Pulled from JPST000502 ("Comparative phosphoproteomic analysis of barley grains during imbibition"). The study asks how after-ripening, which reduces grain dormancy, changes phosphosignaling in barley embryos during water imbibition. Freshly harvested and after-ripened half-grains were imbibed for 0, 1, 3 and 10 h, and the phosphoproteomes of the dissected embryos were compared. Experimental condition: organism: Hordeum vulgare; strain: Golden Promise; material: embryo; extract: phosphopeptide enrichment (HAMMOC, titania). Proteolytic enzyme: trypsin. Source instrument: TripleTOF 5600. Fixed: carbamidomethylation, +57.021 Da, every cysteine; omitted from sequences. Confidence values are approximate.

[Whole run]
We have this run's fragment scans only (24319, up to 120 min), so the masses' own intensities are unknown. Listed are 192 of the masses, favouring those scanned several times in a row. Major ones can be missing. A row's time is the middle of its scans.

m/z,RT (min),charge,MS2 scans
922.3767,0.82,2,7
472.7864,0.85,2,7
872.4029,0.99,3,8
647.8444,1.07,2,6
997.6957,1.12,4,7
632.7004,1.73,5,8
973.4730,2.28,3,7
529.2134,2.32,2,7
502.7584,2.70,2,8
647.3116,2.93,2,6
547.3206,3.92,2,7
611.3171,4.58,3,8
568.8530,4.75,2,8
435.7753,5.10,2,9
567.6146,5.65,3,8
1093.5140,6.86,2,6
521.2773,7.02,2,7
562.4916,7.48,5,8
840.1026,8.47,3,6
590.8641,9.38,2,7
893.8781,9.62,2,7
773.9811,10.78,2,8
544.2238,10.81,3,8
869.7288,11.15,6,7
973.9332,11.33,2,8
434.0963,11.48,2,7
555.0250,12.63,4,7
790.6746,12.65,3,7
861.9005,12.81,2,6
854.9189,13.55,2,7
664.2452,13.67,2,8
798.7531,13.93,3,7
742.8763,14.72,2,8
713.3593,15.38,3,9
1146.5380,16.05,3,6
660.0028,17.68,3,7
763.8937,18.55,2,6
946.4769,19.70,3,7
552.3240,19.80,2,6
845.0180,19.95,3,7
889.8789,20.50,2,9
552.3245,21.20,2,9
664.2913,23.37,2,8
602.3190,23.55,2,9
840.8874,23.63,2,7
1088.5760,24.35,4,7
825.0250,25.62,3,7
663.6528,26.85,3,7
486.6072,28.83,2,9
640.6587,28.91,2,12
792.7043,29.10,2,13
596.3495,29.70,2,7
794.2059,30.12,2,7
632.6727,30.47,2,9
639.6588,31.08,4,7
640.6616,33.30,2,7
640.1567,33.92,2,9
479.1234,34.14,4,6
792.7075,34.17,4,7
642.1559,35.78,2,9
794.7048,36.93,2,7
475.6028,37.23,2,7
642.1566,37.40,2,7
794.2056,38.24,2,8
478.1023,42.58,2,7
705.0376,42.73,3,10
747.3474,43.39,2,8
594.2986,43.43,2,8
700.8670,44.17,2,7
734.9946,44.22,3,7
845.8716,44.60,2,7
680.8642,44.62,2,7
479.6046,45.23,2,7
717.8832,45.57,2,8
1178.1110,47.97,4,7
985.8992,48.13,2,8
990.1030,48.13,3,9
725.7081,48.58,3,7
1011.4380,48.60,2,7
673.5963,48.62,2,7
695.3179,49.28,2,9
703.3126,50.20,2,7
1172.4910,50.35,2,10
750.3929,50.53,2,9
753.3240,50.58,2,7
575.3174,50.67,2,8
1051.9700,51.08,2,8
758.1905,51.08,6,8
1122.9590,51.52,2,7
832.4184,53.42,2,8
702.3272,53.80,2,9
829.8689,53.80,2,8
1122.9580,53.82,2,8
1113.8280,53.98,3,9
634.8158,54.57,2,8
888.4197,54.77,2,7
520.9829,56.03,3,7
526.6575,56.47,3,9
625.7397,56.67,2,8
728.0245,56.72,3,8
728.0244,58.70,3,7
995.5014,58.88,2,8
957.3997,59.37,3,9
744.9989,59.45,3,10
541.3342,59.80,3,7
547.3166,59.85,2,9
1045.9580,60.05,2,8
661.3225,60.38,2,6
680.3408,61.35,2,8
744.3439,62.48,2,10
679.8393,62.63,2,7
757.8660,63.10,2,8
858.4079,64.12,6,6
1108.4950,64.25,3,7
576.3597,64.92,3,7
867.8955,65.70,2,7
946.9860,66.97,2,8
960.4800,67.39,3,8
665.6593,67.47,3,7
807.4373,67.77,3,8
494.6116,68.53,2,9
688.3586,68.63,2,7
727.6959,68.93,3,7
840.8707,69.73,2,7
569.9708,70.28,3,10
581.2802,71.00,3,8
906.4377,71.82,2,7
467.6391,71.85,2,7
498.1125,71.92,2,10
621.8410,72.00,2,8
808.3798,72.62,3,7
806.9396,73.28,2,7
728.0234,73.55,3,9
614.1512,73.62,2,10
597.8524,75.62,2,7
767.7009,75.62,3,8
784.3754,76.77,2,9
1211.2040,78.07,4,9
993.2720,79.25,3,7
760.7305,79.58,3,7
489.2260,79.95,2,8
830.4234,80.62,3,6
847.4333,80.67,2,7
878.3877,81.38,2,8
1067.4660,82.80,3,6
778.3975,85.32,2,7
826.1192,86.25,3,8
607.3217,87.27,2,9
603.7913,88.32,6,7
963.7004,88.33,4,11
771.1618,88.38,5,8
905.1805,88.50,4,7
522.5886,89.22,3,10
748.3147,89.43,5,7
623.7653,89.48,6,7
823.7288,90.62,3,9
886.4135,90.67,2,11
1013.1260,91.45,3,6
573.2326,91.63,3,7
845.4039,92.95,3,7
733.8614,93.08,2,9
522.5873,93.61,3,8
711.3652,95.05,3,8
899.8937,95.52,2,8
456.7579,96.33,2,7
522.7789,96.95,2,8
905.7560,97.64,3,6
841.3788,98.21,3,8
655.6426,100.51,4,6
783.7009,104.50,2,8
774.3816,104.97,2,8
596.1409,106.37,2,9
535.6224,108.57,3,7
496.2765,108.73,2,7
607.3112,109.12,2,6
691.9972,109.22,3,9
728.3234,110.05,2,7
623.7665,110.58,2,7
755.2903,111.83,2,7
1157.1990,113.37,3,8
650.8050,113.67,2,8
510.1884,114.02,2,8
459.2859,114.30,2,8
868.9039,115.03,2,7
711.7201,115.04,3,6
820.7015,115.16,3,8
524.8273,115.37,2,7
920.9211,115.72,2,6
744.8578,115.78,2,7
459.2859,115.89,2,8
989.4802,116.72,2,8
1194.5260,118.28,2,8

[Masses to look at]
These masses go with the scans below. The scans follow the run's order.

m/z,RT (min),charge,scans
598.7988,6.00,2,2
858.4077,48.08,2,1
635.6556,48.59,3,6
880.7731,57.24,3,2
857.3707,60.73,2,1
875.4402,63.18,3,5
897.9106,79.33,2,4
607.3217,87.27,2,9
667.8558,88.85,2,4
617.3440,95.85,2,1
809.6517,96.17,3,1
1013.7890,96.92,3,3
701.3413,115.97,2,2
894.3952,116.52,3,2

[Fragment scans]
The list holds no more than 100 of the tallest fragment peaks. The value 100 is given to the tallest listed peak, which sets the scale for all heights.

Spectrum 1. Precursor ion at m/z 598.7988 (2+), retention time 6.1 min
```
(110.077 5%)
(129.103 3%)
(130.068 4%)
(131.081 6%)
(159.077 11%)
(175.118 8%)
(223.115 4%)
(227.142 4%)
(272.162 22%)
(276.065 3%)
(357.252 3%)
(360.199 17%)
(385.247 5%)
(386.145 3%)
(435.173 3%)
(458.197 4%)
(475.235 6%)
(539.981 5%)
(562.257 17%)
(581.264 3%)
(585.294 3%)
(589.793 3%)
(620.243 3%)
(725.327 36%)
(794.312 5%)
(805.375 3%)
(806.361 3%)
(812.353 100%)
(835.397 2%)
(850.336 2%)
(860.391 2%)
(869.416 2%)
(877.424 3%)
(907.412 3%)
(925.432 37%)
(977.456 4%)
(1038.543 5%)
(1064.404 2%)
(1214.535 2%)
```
Assigned peaks: 175.12 -> y1 +R; 360.20 -> y3 +NA; 475.24 -> y4 +D; 562.26 -> y5 +S; 725.33 -> y6 +Y; 812.35 -> y7 +S; 925.43 -> y8 +L; 159.08 -> b2 +SA; 272.16 -> b3 +L; 385.25 -> b4 +L; 458.20 -> y4-NH3; 907.41 -> y8-H2O; 131.08 -> a2; 357.25 -> a4; 589.79 -> parent-H2O^2
Leading candidate: SALLSYSDNAR, 99%

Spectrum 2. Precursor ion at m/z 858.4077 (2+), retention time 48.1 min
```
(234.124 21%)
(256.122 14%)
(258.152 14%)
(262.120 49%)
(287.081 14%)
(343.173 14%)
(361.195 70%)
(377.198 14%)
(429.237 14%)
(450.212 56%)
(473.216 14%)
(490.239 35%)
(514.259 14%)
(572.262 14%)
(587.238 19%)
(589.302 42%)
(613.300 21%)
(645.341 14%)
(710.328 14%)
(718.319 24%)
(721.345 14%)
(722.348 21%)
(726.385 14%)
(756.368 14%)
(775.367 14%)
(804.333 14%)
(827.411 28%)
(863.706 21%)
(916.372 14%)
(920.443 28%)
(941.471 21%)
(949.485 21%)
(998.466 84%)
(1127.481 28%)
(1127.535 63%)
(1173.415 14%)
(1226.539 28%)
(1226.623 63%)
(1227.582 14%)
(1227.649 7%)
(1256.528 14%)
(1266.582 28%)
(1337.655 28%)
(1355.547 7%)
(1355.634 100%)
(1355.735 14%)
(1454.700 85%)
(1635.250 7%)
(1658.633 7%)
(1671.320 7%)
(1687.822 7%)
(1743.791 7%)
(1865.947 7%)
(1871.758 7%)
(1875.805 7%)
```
Assigned peaks: 450.21 -> y4; 827.41 -> y7 +TIY; 941.47 -> y8 +N; 998.47 -> y9 +G; 1127.54 -> y10 +E; 1355.63 -> y12 +EV; 1454.70 -> y13 +V; 262.12 -> b2 +NF; 490.24 -> b4 +VE; 589.30 -> b5 +V; 775.37 -> b7 +EG; 1266.58 -> b11; 343.17 -> b3-H2O; 572.26 -> b5-NH3; 234.12 -> a2
Leading candidate: NFVEVEGNTIYSSEK, 99%

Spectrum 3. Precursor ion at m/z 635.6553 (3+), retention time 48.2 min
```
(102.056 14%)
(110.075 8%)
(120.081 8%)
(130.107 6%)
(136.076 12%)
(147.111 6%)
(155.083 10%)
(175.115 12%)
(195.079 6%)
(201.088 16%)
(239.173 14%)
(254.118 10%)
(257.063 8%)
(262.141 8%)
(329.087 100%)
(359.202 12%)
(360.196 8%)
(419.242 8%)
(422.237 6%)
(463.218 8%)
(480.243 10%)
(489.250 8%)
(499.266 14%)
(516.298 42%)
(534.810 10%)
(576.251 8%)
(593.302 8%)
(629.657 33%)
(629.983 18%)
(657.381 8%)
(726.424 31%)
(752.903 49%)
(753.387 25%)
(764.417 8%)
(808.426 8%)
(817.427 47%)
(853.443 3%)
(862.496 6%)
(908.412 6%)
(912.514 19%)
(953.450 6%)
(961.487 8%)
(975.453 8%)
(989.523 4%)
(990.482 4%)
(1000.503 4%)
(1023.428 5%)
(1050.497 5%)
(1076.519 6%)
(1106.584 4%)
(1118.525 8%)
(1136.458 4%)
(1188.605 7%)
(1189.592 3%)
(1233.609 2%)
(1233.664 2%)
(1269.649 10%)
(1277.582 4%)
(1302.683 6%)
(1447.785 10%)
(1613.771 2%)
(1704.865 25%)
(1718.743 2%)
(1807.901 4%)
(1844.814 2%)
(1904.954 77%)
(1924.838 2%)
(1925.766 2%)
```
Assigned peaks: 419.24 -> y3 +PFR; 516.30 -> y4 +P; 726.42 -> y6 +PL; 912.51 -> y7 +W; 534.81 -> y8^2 +R; 1447.79 -> y12; 752.90 -> y13^2 +G; 817.43 -> y14^2 +E; 1704.87 -> y15 +A; 201.09 -> b2 +EA; 499.27 -> y4-NH3; 808.43 -> y14-H2O^2; 254.12 -> b3-H2O; 975.45 -> b10-H2O; 102.06 -> a1; 629.66 -> parent-H2O^3; 629.98 -> parent-NH3^3; 1904.95 -> parent; 120.08 -> F immonium
Leading candidate: EAAEGGQGHRWPLPPFR, 99%

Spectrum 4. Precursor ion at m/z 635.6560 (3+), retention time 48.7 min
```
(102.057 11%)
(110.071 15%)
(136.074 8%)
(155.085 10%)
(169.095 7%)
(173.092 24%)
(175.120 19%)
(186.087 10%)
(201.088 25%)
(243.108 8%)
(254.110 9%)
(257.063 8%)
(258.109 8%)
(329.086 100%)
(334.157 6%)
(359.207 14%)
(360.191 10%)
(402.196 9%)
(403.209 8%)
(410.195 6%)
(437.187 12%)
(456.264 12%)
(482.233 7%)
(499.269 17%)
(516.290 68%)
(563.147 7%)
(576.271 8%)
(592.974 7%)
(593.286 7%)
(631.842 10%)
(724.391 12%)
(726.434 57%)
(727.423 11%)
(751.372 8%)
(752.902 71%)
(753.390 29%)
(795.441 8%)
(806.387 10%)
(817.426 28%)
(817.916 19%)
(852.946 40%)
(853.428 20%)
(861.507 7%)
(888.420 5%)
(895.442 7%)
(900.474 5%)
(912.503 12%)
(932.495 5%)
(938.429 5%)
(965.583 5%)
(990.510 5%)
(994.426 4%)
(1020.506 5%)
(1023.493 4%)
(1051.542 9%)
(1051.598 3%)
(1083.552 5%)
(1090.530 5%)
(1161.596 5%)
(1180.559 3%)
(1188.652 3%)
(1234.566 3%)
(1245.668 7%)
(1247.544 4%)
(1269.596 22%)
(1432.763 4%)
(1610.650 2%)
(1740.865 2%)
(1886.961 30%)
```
The same precursor as scan 3. Shared peaks include that scan's b2, y4, y6, y7, y13^2 and y14^2.
Assigned peaks: 175.12 -> y1 +R; 516.29 -> y4 +PPF; 726.43 -> y6 +PL; 912.50 -> y7 +W; 631.84 -> y10^2 +GHR; 724.39 -> y12^2 +GQ; 752.90 -> y13^2 +G; 817.43 -> y14^2 +E; 852.95 -> y15^2 +A; 201.09 -> b2 +EA; 499.27 -> y4-NH3; 1051.60 -> y8-NH3; 1188.65 -> y9-NH3; 1245.67 -> y10-NH3; 254.11 -> b3-H2O; 173.09 -> a2; 186.09 -> internal GQ; 243.11 -> internal GGQ; 258.11 -> internal AEG; 110.07 -> H immonium
Leading candidate: EAAEGGQGHRWPLPPFR, 99%

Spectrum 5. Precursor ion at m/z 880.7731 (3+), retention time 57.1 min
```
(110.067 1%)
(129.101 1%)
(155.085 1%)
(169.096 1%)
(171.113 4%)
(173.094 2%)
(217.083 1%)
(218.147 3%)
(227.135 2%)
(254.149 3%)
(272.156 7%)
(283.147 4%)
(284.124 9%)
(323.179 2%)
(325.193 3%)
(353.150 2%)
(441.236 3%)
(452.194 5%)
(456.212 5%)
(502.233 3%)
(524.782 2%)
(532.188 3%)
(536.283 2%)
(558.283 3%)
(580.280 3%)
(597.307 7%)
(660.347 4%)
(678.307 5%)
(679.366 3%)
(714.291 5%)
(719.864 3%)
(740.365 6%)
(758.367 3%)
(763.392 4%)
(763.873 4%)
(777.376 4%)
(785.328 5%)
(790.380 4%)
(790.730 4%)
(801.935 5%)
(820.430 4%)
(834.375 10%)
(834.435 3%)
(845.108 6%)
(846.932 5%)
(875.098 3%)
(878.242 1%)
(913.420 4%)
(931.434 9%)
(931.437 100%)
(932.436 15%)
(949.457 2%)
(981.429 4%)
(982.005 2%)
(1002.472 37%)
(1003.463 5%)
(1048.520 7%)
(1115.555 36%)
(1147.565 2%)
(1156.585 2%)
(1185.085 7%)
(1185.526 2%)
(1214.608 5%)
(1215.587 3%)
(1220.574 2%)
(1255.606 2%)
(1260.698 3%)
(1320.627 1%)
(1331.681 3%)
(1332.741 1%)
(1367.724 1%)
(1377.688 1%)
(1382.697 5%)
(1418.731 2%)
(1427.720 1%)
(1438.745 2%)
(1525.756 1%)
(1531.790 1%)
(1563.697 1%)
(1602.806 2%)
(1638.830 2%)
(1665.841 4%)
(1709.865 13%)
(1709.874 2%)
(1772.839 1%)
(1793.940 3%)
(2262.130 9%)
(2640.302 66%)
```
Assigned peaks: 218.15 -> y2 +AK; 678.31 -> y6; 777.38 -> y7 +V; 834.38 -> y8 +G; 931.44 -> y9 +P; 1002.47 -> y10 +A; 1115.56 -> y11 +I; 558.28 -> y11^2; 1214.61 -> y12 +V; 1772.84 -> y17; 1185.09 -> y22^2; 171.11 -> b2 +VA; 272.16 -> b3 +T; 740.37 -> b7; 1525.76 -> b14; 763.39 -> b14^2; 1638.83 -> b15 +I; 1709.87 -> b16 +A; 982.01 -> b19^2 +PGV; 1147.57 -> b22^2 +SDE; 129.10 -> y1-H2O; 913.42 -> y9-H2O; 254.15 -> b3-H2O; 536.28 -> b6-H2O; 846.93 -> b16-NH3^2; 875.10 -> parent-NH3^3; 2640.30 -> parent; 169.10 -> internal PA; 456.21 -> internal PGVSD; 932.44 -> y9 isotope
Leading candidate: VATPANWKP[Oxidation]GECVVIAPGVSDEEAK, 70%

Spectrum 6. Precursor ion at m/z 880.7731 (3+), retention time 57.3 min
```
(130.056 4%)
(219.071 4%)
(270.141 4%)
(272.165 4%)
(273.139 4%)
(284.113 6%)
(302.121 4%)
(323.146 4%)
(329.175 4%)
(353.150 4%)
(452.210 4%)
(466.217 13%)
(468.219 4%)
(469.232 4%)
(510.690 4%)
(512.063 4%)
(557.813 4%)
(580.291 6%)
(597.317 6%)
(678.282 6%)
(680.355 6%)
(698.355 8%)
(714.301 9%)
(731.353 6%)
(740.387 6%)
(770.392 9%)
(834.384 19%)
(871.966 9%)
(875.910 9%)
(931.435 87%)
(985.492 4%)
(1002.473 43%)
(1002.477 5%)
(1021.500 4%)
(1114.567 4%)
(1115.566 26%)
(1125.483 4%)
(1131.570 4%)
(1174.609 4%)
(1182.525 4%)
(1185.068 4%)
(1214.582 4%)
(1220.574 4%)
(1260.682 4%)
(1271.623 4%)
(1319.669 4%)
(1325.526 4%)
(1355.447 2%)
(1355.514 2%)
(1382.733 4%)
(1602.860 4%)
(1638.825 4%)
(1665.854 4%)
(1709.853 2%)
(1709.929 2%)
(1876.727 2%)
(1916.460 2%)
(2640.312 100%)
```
Assigned peaks: 678.28 -> y6; 834.38 -> y8 +GV; 931.44 -> y9 +P; 466.22 -> y9^2; 1002.47 -> y10 +A; 1115.57 -> y11 +I; 1185.07 -> y22^2; 272.17 -> b3 +VAT; 740.39 -> b7; 1638.83 -> b15; 1709.85 -> b16 +A; 329.18 -> y3-H2O; 1021.50 -> b10-NH3; 597.32 -> internal PANWK
Leading candidate: VATPANWKP[Oxidation]GECVVIAPGVSDEEAK, 20%; or VATPANW[Oxidation]KPGECVVIAPGVSDEEAK, 15%
The peaks do not settle the modification site.

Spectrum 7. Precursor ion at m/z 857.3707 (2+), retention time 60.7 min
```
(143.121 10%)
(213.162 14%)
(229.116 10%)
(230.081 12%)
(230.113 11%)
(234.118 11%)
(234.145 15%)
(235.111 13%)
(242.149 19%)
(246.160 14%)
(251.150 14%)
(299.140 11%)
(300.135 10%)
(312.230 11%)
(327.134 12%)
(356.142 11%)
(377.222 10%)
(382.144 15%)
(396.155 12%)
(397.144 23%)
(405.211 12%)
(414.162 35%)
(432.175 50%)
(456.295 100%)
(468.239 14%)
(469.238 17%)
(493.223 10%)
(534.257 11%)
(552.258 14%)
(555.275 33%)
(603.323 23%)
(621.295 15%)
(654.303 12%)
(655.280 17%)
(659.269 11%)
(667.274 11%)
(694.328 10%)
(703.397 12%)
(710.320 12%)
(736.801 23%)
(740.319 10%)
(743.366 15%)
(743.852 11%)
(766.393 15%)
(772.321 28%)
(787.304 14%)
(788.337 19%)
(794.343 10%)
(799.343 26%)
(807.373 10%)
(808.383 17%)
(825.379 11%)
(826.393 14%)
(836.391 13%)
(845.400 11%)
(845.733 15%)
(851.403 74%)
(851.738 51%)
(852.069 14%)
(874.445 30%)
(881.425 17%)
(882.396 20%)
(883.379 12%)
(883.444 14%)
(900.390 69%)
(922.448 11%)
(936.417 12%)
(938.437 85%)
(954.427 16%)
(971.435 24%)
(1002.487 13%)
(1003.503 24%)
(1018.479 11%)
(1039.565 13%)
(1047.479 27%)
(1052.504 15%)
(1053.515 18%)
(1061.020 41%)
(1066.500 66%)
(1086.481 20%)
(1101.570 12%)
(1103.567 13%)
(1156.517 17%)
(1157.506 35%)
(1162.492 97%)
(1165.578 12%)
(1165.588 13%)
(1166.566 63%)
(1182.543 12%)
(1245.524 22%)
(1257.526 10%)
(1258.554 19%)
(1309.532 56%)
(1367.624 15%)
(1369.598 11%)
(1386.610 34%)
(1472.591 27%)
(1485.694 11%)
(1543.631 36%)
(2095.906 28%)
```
Assigned peaks: 234.15 -> y2 +SK; 468.24 -> y4 +SF; 555.28 -> y5 +S; 799.34 -> y7 +DE; 900.39 -> y8 +T; 1047.48 -> y9 +F; 1162.49 -> y10 +D; 1309.53 -> y11 +M[Oxidation]; 1472.59 -> y12 +Y; 736.80 -> y12^2; 1543.63 -> y13 +A; 772.32 -> y13^2; 242.15 -> b3 +GIA; 405.21 -> b4 +Y; 552.26 -> b5 +M[Oxidation]; 667.27 -> b6 +D; 882.40 -> y8-H2O; 883.38 -> y8-NH3; 1245.52 -> y11-CH4SO; 740.32 -> y13-CH4SO^2; 143.12 -> a2; 382.14 -> internal AYM[Oxidation]
Leading candidate: GIAYM[Oxidation]DFTDESSFSK, 99%

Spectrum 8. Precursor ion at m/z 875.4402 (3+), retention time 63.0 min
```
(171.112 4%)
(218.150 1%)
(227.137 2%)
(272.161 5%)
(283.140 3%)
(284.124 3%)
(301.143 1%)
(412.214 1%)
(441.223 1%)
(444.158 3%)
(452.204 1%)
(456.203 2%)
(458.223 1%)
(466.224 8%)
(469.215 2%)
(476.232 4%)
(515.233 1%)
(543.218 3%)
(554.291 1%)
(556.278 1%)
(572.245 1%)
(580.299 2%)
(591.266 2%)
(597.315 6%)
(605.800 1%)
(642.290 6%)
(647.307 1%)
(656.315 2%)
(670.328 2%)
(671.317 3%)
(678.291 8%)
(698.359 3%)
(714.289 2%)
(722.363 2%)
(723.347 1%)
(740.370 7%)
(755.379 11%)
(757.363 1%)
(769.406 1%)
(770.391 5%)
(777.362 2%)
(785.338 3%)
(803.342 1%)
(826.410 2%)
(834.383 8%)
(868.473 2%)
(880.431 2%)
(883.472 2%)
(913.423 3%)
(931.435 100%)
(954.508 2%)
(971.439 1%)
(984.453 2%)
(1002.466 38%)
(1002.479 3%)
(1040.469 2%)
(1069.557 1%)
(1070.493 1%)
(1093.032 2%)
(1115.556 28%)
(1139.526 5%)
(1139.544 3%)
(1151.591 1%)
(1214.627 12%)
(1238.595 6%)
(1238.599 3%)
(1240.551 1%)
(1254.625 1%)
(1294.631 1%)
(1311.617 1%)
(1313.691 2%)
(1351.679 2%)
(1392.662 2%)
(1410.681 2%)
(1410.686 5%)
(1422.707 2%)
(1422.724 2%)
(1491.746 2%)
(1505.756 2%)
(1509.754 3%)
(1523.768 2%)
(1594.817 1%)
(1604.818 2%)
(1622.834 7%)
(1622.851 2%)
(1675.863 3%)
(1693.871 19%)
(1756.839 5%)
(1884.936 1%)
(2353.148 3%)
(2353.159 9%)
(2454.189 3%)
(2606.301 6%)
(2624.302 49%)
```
Assigned peaks: 218.15 -> y2 +AK; 476.23 -> y4 +EE; 591.27 -> y5 +D; 678.29 -> y6 +S; 777.36 -> y7 +V; 834.38 -> y8 +G; 931.44 -> y9 +P; 466.22 -> y9^2; 1002.48 -> y10 +A; 1115.56 -> y11 +I; 1214.63 -> y12 +V; 1313.69 -> y13 +V; 1756.84 -> y17; 1884.94 -> y18 +K; 1093.03 -> y20^2 +NW; 2353.15 -> y22 +PA; 2454.19 -> y23 +T; 171.11 -> b2 +VA; 272.16 -> b3 +T; 554.29 -> b6 +PAN; 740.37 -> b7 +W; 868.47 -> b8 +K; 1151.59 -> b11 +PGE; 1311.62 -> b12 +C; 656.32 -> b12^2; 1410.69 -> b13 +V; 1509.75 -> b14 +V; 755.38 -> b14^2; 1622.83 -> b15 +I; 1693.87 -> b16 +A; 1139.54 -> b22^2; 458.22 -> y4-H2O; 913.42 -> y9-H2O; 984.45 -> y10-H2O; 1254.63 -> y24-NH3^2; 722.36 -> b7-H2O; 723.35 -> b7-NH3; 647.31 -> b12-H2O^2; 1392.66 -> b13-H2O; 1491.75 -> b14-H2O; 1604.82 -> b15-H2O; 1675.86 -> b16-H2O; 2624.30 -> parent; 283.14 -> internal PAN; 284.12 -> internal PGE; 597.32 -> internal PANWK; 642.29 -> internal PGECVV
Leading candidate: VATPANWKPGECVVIAPGVSDEEAK, 99%

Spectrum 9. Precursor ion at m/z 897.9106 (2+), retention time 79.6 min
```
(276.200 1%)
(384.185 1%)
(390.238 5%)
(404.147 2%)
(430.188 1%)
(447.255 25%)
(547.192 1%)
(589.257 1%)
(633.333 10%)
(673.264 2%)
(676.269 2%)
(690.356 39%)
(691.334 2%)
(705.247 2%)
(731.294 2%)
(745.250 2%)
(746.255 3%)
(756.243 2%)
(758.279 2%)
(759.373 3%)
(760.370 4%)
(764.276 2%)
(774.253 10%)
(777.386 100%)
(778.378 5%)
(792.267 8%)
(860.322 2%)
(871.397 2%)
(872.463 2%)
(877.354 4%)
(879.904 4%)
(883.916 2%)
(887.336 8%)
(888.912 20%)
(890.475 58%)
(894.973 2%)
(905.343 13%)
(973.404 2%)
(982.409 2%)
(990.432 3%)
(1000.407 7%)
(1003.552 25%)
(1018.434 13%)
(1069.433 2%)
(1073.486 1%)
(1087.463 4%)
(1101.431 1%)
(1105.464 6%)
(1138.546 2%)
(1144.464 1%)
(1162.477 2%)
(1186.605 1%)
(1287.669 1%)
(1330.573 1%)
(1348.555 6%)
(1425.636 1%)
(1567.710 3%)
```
Assigned peaks: 905.34 -> y8; 1105.46 -> y10 +TV; 1162.48 -> y11 +G; 1348.56 -> y13 +AD; 447.26 -> b4; 633.33 -> b6 +AD; 690.36 -> b7 +G; 890.48 -> b9 +TV; 887.34 -> y8-H2O; 1087.46 -> y10-H2O; 1144.46 -> y11-H2O; 1330.57 -> y13-H2O; 872.46 -> b9-H2O; 888.91 -> parent-H2O^2
Leading candidate: VVFTADGTVM[Oxidation]AACDHGK, 75%

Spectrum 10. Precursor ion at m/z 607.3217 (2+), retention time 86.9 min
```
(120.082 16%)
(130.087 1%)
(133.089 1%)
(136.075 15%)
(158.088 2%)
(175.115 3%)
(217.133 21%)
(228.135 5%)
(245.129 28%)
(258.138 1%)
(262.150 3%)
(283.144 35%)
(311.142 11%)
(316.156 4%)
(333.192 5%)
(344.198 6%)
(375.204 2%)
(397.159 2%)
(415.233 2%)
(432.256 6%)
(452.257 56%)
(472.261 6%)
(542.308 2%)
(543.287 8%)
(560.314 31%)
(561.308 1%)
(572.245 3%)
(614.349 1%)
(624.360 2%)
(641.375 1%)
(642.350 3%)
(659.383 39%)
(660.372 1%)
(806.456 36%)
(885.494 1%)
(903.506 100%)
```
Assigned peaks: 175.12 -> y1 +R; 262.15 -> y2 +S; 333.19 -> y3 +A; 432.26 -> y4 +V; 560.31 -> y5 +Q; 659.38 -> y6 +V; 806.46 -> y7 +F; 903.51 -> y8 +P; 452.26 -> y8^2; 311.14 -> b2 +YF; 245.13 -> y2-NH3; 316.16 -> y3-NH3; 415.23 -> y4-NH3; 542.31 -> y5-H2O; 543.29 -> y5-NH3; 641.38 -> y6-H2O; 642.35 -> y6-NH3; 885.49 -> y8-H2O; 283.14 -> a2; 228.14 -> internal VQ; 344.20 -> internal PFV; 375.20 -> internal FVQ; 120.08 -> F immonium; 136.08 -> Y immonium
Leading candidate: YFPFVQVASR, 99%

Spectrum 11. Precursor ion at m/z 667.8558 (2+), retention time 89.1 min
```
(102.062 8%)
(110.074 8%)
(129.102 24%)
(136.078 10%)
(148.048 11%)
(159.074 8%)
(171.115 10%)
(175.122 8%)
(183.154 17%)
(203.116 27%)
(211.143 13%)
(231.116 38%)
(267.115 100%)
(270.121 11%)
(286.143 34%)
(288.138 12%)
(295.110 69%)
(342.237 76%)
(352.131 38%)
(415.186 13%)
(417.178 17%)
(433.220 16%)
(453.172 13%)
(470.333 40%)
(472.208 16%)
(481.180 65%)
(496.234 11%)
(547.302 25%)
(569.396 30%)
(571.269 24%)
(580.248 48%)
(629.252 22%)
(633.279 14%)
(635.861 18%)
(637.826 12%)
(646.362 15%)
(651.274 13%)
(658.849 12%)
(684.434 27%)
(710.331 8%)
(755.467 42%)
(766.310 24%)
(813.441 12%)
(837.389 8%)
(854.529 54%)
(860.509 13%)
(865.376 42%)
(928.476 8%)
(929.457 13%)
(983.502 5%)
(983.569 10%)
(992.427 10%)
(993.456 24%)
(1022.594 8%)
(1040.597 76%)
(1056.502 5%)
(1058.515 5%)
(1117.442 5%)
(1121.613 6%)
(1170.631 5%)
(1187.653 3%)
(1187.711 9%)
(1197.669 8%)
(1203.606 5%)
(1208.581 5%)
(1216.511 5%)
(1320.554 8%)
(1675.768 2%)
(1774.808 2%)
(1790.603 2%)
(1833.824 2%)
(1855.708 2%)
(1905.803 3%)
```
Assigned peaks: 342.24 -> y3 +PLL; 470.33 -> y4 +K; 569.40 -> y5 +V; 684.43 -> y6 +D; 755.47 -> y7 +A; 854.53 -> y8 +V; 983.57 -> y9 +E; 1040.60 -> y10 +G; 1187.65 -> y11 +F; 295.11 -> b2 +M[Oxidation]F; 352.13 -> b3 +G; 481.18 -> b4 +E; 580.25 -> b5 +V; 651.27 -> b6 +A; 766.31 -> b7 +D; 865.38 -> b8 +V; 993.46 -> b9 +K; 1203.61 -> b11 +PL; 1022.59 -> y10-H2O; 1170.63 -> y11-NH3; 417.18 -> b4-CH4SO; 633.28 -> b6-H2O; 267.12 -> a2; 658.85 -> parent-H2O^2; 211.14 -> internal PL
Leading candidate: M[Oxidation]FGEVADVKPLL, 99%

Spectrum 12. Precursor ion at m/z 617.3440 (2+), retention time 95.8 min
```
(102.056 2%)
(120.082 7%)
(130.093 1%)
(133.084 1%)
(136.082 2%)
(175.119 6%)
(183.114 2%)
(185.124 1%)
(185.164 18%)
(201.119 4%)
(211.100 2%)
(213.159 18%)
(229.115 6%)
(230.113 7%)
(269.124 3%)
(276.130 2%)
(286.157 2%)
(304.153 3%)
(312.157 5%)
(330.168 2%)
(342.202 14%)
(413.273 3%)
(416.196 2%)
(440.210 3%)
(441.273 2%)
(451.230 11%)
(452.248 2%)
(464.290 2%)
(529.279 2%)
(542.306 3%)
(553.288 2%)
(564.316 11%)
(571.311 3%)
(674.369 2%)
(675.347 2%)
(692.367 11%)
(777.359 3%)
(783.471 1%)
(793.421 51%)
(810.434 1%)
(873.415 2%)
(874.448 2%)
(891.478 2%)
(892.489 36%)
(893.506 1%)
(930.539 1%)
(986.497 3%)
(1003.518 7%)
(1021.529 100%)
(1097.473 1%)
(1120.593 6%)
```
Assigned peaks: 175.12 -> y1 +R; 451.23 -> y3 +FE; 564.32 -> y4 +L; 692.37 -> y5 +Q; 793.42 -> y6 +T; 892.49 -> y7 +V; 1021.53 -> y8 +E; 1120.59 -> y9 +V; 213.16 -> b2 +LV; 342.20 -> b3 +E; 441.27 -> b4 +V; 783.47 -> b7 +TQL; 930.54 -> b8 +F; 674.37 -> y5-H2O; 675.35 -> y5-NH3; 1003.52 -> y8-H2O; 185.16 -> a2; 413.27 -> a4; 230.11 -> internal TQ; 312.16 -> internal EVT-H2O; 330.17 -> internal EVT; 102.06 -> E immonium; 120.08 -> F immonium
Leading candidate: LVEVTQLFER, 99%

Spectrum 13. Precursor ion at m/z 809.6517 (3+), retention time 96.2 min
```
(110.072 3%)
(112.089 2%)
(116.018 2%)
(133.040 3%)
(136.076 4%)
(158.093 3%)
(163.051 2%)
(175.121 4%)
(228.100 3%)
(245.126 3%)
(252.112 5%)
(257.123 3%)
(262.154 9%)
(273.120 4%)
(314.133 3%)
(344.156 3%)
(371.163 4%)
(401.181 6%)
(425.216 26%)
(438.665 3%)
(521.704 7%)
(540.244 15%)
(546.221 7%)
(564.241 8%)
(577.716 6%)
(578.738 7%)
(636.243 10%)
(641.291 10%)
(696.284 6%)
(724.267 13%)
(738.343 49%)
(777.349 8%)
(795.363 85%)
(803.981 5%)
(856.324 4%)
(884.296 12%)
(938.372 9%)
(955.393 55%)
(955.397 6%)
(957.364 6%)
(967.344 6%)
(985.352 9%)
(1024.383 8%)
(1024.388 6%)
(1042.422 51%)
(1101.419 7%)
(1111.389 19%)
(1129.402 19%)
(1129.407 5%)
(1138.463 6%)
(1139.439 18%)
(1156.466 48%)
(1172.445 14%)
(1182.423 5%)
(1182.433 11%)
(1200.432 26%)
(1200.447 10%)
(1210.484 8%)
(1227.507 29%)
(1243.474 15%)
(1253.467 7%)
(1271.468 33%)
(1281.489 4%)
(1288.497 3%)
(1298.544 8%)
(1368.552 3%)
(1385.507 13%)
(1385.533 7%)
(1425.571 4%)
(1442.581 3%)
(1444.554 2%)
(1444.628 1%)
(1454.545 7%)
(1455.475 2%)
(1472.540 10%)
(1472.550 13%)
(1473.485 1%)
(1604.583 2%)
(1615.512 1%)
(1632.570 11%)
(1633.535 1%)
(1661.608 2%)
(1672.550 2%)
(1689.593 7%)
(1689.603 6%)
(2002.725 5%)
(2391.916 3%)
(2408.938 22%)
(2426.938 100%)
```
Assigned peaks: 175.12 -> y1 +R; 262.15 -> y2 +S; 425.22 -> y3 +Y; 540.24 -> y4 +D; 641.29 -> y5 +T; 738.34 -> y6 +P; 795.36 -> y7 +G; 955.39 -> y8 +C; 1042.42 -> y9 +S; 1156.47 -> y10 +N; 578.74 -> y10^2; 1227.51 -> y11 +A; 1298.54 -> y12 +A; 1442.58 -> y14 +GS; 401.18 -> b3 +EDR; 564.24 -> b4 +Y; 724.27 -> b5 +C; 884.30 -> b6 +C; 985.35 -> b7 +T; 1129.40 -> b9 +GS; 1200.45 -> b10 +A; 1271.47 -> b11 +A; 636.24 -> b11^2; 1385.53 -> b12 +N; 1472.55 -> b13 +S; 1632.57 -> b14 +C; 1689.60 -> b15 +G; 2002.73 -> b18 +PTD; 158.09 -> y1-NH3; 245.13 -> y2-NH3; 777.35 -> y7-H2O; 938.37 -> y8-NH3; 1138.46 -> y10-H2O; 1139.44 -> y10-NH3; 1210.48 -> y11-NH3; 1368.55 -> y13-NH3; 1425.57 -> y14-NH3; 546.22 -> b4-H2O; 967.34 -> b7-H2O; 1111.39 -> b9-H2O; 1182.43 -> b10-H2O; 1253.47 -> b11-H2O; 1454.55 -> b13-H2O; 1672.55 -> b15-NH3; 1172.45 -> a10; 1444.55 -> a13; 1604.58 -> a14; 1661.61 -> a15; 803.98 -> parent-NH3^3; 2426.94 -> parent; 257.12 -> internal AAN; 273.12 -> internal ANS; 314.13 -> internal PTD; 344.16 -> internal SAAN; 136.08 -> Y immonium
Leading candidate: EDRYCCTGSAANSCGPTDYSR, 99%

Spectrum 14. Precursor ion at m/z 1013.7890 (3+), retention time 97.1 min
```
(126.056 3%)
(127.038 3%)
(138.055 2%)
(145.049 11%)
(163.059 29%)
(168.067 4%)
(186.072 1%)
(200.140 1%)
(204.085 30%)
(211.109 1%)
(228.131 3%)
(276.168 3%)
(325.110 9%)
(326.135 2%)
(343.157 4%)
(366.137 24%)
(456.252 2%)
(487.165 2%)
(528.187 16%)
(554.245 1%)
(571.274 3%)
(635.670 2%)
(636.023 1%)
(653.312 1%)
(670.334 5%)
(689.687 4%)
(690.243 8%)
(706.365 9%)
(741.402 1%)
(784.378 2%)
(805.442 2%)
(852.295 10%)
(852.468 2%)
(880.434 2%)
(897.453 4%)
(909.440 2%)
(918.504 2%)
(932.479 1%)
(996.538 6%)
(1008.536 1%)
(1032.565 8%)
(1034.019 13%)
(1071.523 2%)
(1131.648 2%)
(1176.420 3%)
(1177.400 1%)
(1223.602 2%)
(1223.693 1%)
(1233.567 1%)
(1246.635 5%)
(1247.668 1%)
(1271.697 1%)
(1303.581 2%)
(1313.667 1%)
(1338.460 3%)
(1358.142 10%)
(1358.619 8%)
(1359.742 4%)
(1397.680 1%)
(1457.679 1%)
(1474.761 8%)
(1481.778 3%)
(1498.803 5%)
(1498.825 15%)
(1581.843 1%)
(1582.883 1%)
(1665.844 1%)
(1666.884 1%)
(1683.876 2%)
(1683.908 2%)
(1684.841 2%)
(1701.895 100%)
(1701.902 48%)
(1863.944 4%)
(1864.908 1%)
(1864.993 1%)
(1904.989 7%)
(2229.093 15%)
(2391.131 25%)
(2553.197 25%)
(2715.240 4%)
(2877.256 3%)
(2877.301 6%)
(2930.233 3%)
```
Assigned peaks: 276.17 -> y2 +TR; 1271.70 -> y11; 228.13 -> b2 +NL; 343.16 -> b3 +D; 456.25 -> b4 +L; 571.27 -> b5 +D; 670.33 -> b6 +V; 784.38 -> b7 +N; 897.45 -> b8 +L; 996.54 -> b9 +V; 211.11 -> b2-NH3; 326.14 -> b3-NH3; 554.25 -> b5-NH3; 653.31 -> b6-NH3; 880.43 -> b8-NH3; 200.14 -> a2; 138.06 -> ox HexNAc fragment; 168.07 -> ox HexNAc-2H2O; 204.09 -> ox HexNAc; 366.14 -> ox HexHexNAc; 528.19 -> ox Hex2HexNAc; 635.67 -> Y2^3; 689.69 -> Y3^3; 1034.02 -> Y3^2; 1498.83 -> Y0; 1701.90 -> Y1; 1904.99 -> Y2; 2229.09 -> Y4; 2391.13 -> Y5
Leading candidate: NLDLDVNLVN[Glycan:HexNAc2Hex7]ITR, 90%

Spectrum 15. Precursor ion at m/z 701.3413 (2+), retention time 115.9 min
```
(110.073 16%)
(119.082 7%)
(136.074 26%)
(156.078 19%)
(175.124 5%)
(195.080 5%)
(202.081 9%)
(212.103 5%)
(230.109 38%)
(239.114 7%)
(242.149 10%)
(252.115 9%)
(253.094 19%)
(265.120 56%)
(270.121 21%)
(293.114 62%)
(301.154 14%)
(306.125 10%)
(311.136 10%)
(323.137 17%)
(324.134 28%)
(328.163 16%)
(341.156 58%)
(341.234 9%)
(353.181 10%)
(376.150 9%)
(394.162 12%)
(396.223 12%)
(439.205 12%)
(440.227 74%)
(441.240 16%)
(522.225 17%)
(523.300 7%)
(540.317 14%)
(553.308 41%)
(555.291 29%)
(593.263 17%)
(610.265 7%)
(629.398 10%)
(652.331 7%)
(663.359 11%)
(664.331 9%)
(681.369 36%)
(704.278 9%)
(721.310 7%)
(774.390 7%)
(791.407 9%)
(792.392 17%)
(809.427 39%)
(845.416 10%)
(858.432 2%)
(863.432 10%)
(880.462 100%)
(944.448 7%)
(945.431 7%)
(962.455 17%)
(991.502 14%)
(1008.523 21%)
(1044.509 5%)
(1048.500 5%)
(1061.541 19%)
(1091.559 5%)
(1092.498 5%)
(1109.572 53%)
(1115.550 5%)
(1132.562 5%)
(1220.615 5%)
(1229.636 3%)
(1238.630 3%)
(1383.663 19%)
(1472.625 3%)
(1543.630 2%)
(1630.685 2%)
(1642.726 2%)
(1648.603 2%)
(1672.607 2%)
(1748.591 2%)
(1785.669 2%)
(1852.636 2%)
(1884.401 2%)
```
Assigned peaks: 156.08 -> y1 +H; 270.12 -> y2 +N; 341.16 -> y3 +A; 440.23 -> y4 +V; 553.31 -> y5 +I; 681.37 -> y6 +Q; 809.43 -> y7 +Q; 880.46 -> y8 +A; 1008.52 -> y9 +Q; 1109.57 -> y10 +T; 555.29 -> y10^2; 1238.63 -> y11 +E; 293.11 -> b2 +YE; 394.16 -> b3 +T; 522.23 -> b4 +Q; 593.26 -> b5 +A; 721.31 -> b6 +Q; 962.46 -> b8 +QI; 1061.54 -> b9 +V; 1132.56 -> b10 +A; 253.09 -> y2-NH3; 324.13 -> y3-NH3; 664.33 -> y6-NH3; 792.39 -> y7-NH3; 863.43 -> y8-NH3; 991.50 -> y9-NH3; 1091.56 -> y10-H2O; 1220.62 -> y11-H2O; 376.15 -> b3-H2O; 704.28 -> b6-NH3; 944.45 -> b8-H2O; 945.43 -> b8-NH3; 1044.51 -> b9-NH3; 1115.55 -> b10-NH3; 265.12 -> a2; 242.15 -> internal QI; 328.16 -> internal QAQ; 110.07 -> H immonium; 136.07 -> Y immonium
Leading candidate: YETQAQQIVANH, 50%; or YETQAQQLVANH, 50%
I/L variants: identical fragment masses.

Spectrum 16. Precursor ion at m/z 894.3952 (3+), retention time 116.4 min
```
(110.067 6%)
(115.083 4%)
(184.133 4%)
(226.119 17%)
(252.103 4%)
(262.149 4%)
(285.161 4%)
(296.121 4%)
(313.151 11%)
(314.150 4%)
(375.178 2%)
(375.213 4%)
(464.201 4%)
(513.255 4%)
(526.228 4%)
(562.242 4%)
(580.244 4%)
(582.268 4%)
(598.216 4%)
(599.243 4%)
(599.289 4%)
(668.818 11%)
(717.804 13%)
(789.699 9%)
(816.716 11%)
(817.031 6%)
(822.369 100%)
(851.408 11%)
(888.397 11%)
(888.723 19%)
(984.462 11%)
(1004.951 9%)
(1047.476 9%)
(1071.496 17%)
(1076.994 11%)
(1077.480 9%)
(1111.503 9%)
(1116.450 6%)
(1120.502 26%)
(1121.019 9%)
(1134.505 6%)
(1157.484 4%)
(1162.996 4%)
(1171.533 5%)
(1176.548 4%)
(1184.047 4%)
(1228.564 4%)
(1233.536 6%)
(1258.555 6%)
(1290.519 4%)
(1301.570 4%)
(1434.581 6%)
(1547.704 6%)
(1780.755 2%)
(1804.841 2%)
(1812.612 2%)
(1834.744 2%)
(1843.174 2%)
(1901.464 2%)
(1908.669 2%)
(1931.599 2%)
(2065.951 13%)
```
Assigned peaks: 262.15 -> y2 +SR; 599.29 -> y5 +SYS; 1434.58 -> y13; 717.80 -> y13^2; 1547.70 -> y14 +L; 1004.95 -> y19^2; 2065.95 -> y20 +G; 1076.99 -> y21^2 +S; 1120.50 -> y22^2 +S; 1134.51 -> b12; 582.27 -> y5-NH3; 668.82 -> y13-H3PO4^2; 984.46 -> y20-H3PO4^2; 1071.50 -> y22-H3PO4^2; 1111.50 -> y22-H2O^2; 1184.05 -> y24-H3PO4^2; 296.12 -> b3-H2O; 599.24 -> b6-NH3; 888.40 -> parent-H2O^3; 888.72 -> parent-NH3^3; 313.15 -> internal PQS
Leading candidate: DTPQSSGSSSTVLPSGS[Phospho]RPSSSYSSR, 20%; or DTPQSSGSSSTVLPSGSRPSS[Phospho]SYSSR, 20%; or DTPQSSGSSSTVLPS[Phospho]GSRPSSSYSSR, 20%; or DTPQSSGSSSTVLPSGSRPS[Phospho]SSYSSR, 15%
The peaks do not settle the modification site.

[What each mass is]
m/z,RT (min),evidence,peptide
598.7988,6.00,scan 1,SALLSYSDNAR
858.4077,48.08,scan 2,NFVEVEGNTIYSSEK
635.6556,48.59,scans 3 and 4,EAAEGGQGHRWPLPPFR
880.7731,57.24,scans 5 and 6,VATPANWKP[Oxidation]GECVVIAPGVSDEEAK (uncertain)
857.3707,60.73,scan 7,GIAYM[Oxidation]DFTDESSFSK
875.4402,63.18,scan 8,VATPANWKPGECVVIAPGVSDEEAK
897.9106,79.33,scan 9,VVFTADGTVM[Oxidation]AACDHGK (uncertain)
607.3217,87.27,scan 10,YFPFVQVASR
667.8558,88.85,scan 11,M[Oxidation]FGEVADVKPLL
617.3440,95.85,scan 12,LVEVTQLFER
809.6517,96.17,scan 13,EDRYCCTGSAANSCGPTDYSR
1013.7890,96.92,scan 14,NLDLDVNLVN[Glycan:HexNAc2Hex7]ITR
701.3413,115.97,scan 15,YETQAQQIVANH (I or L uncertain)
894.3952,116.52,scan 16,DTPQSSGSSSTVLPSGS[Phospho]RPSSSYSSR (only a guess)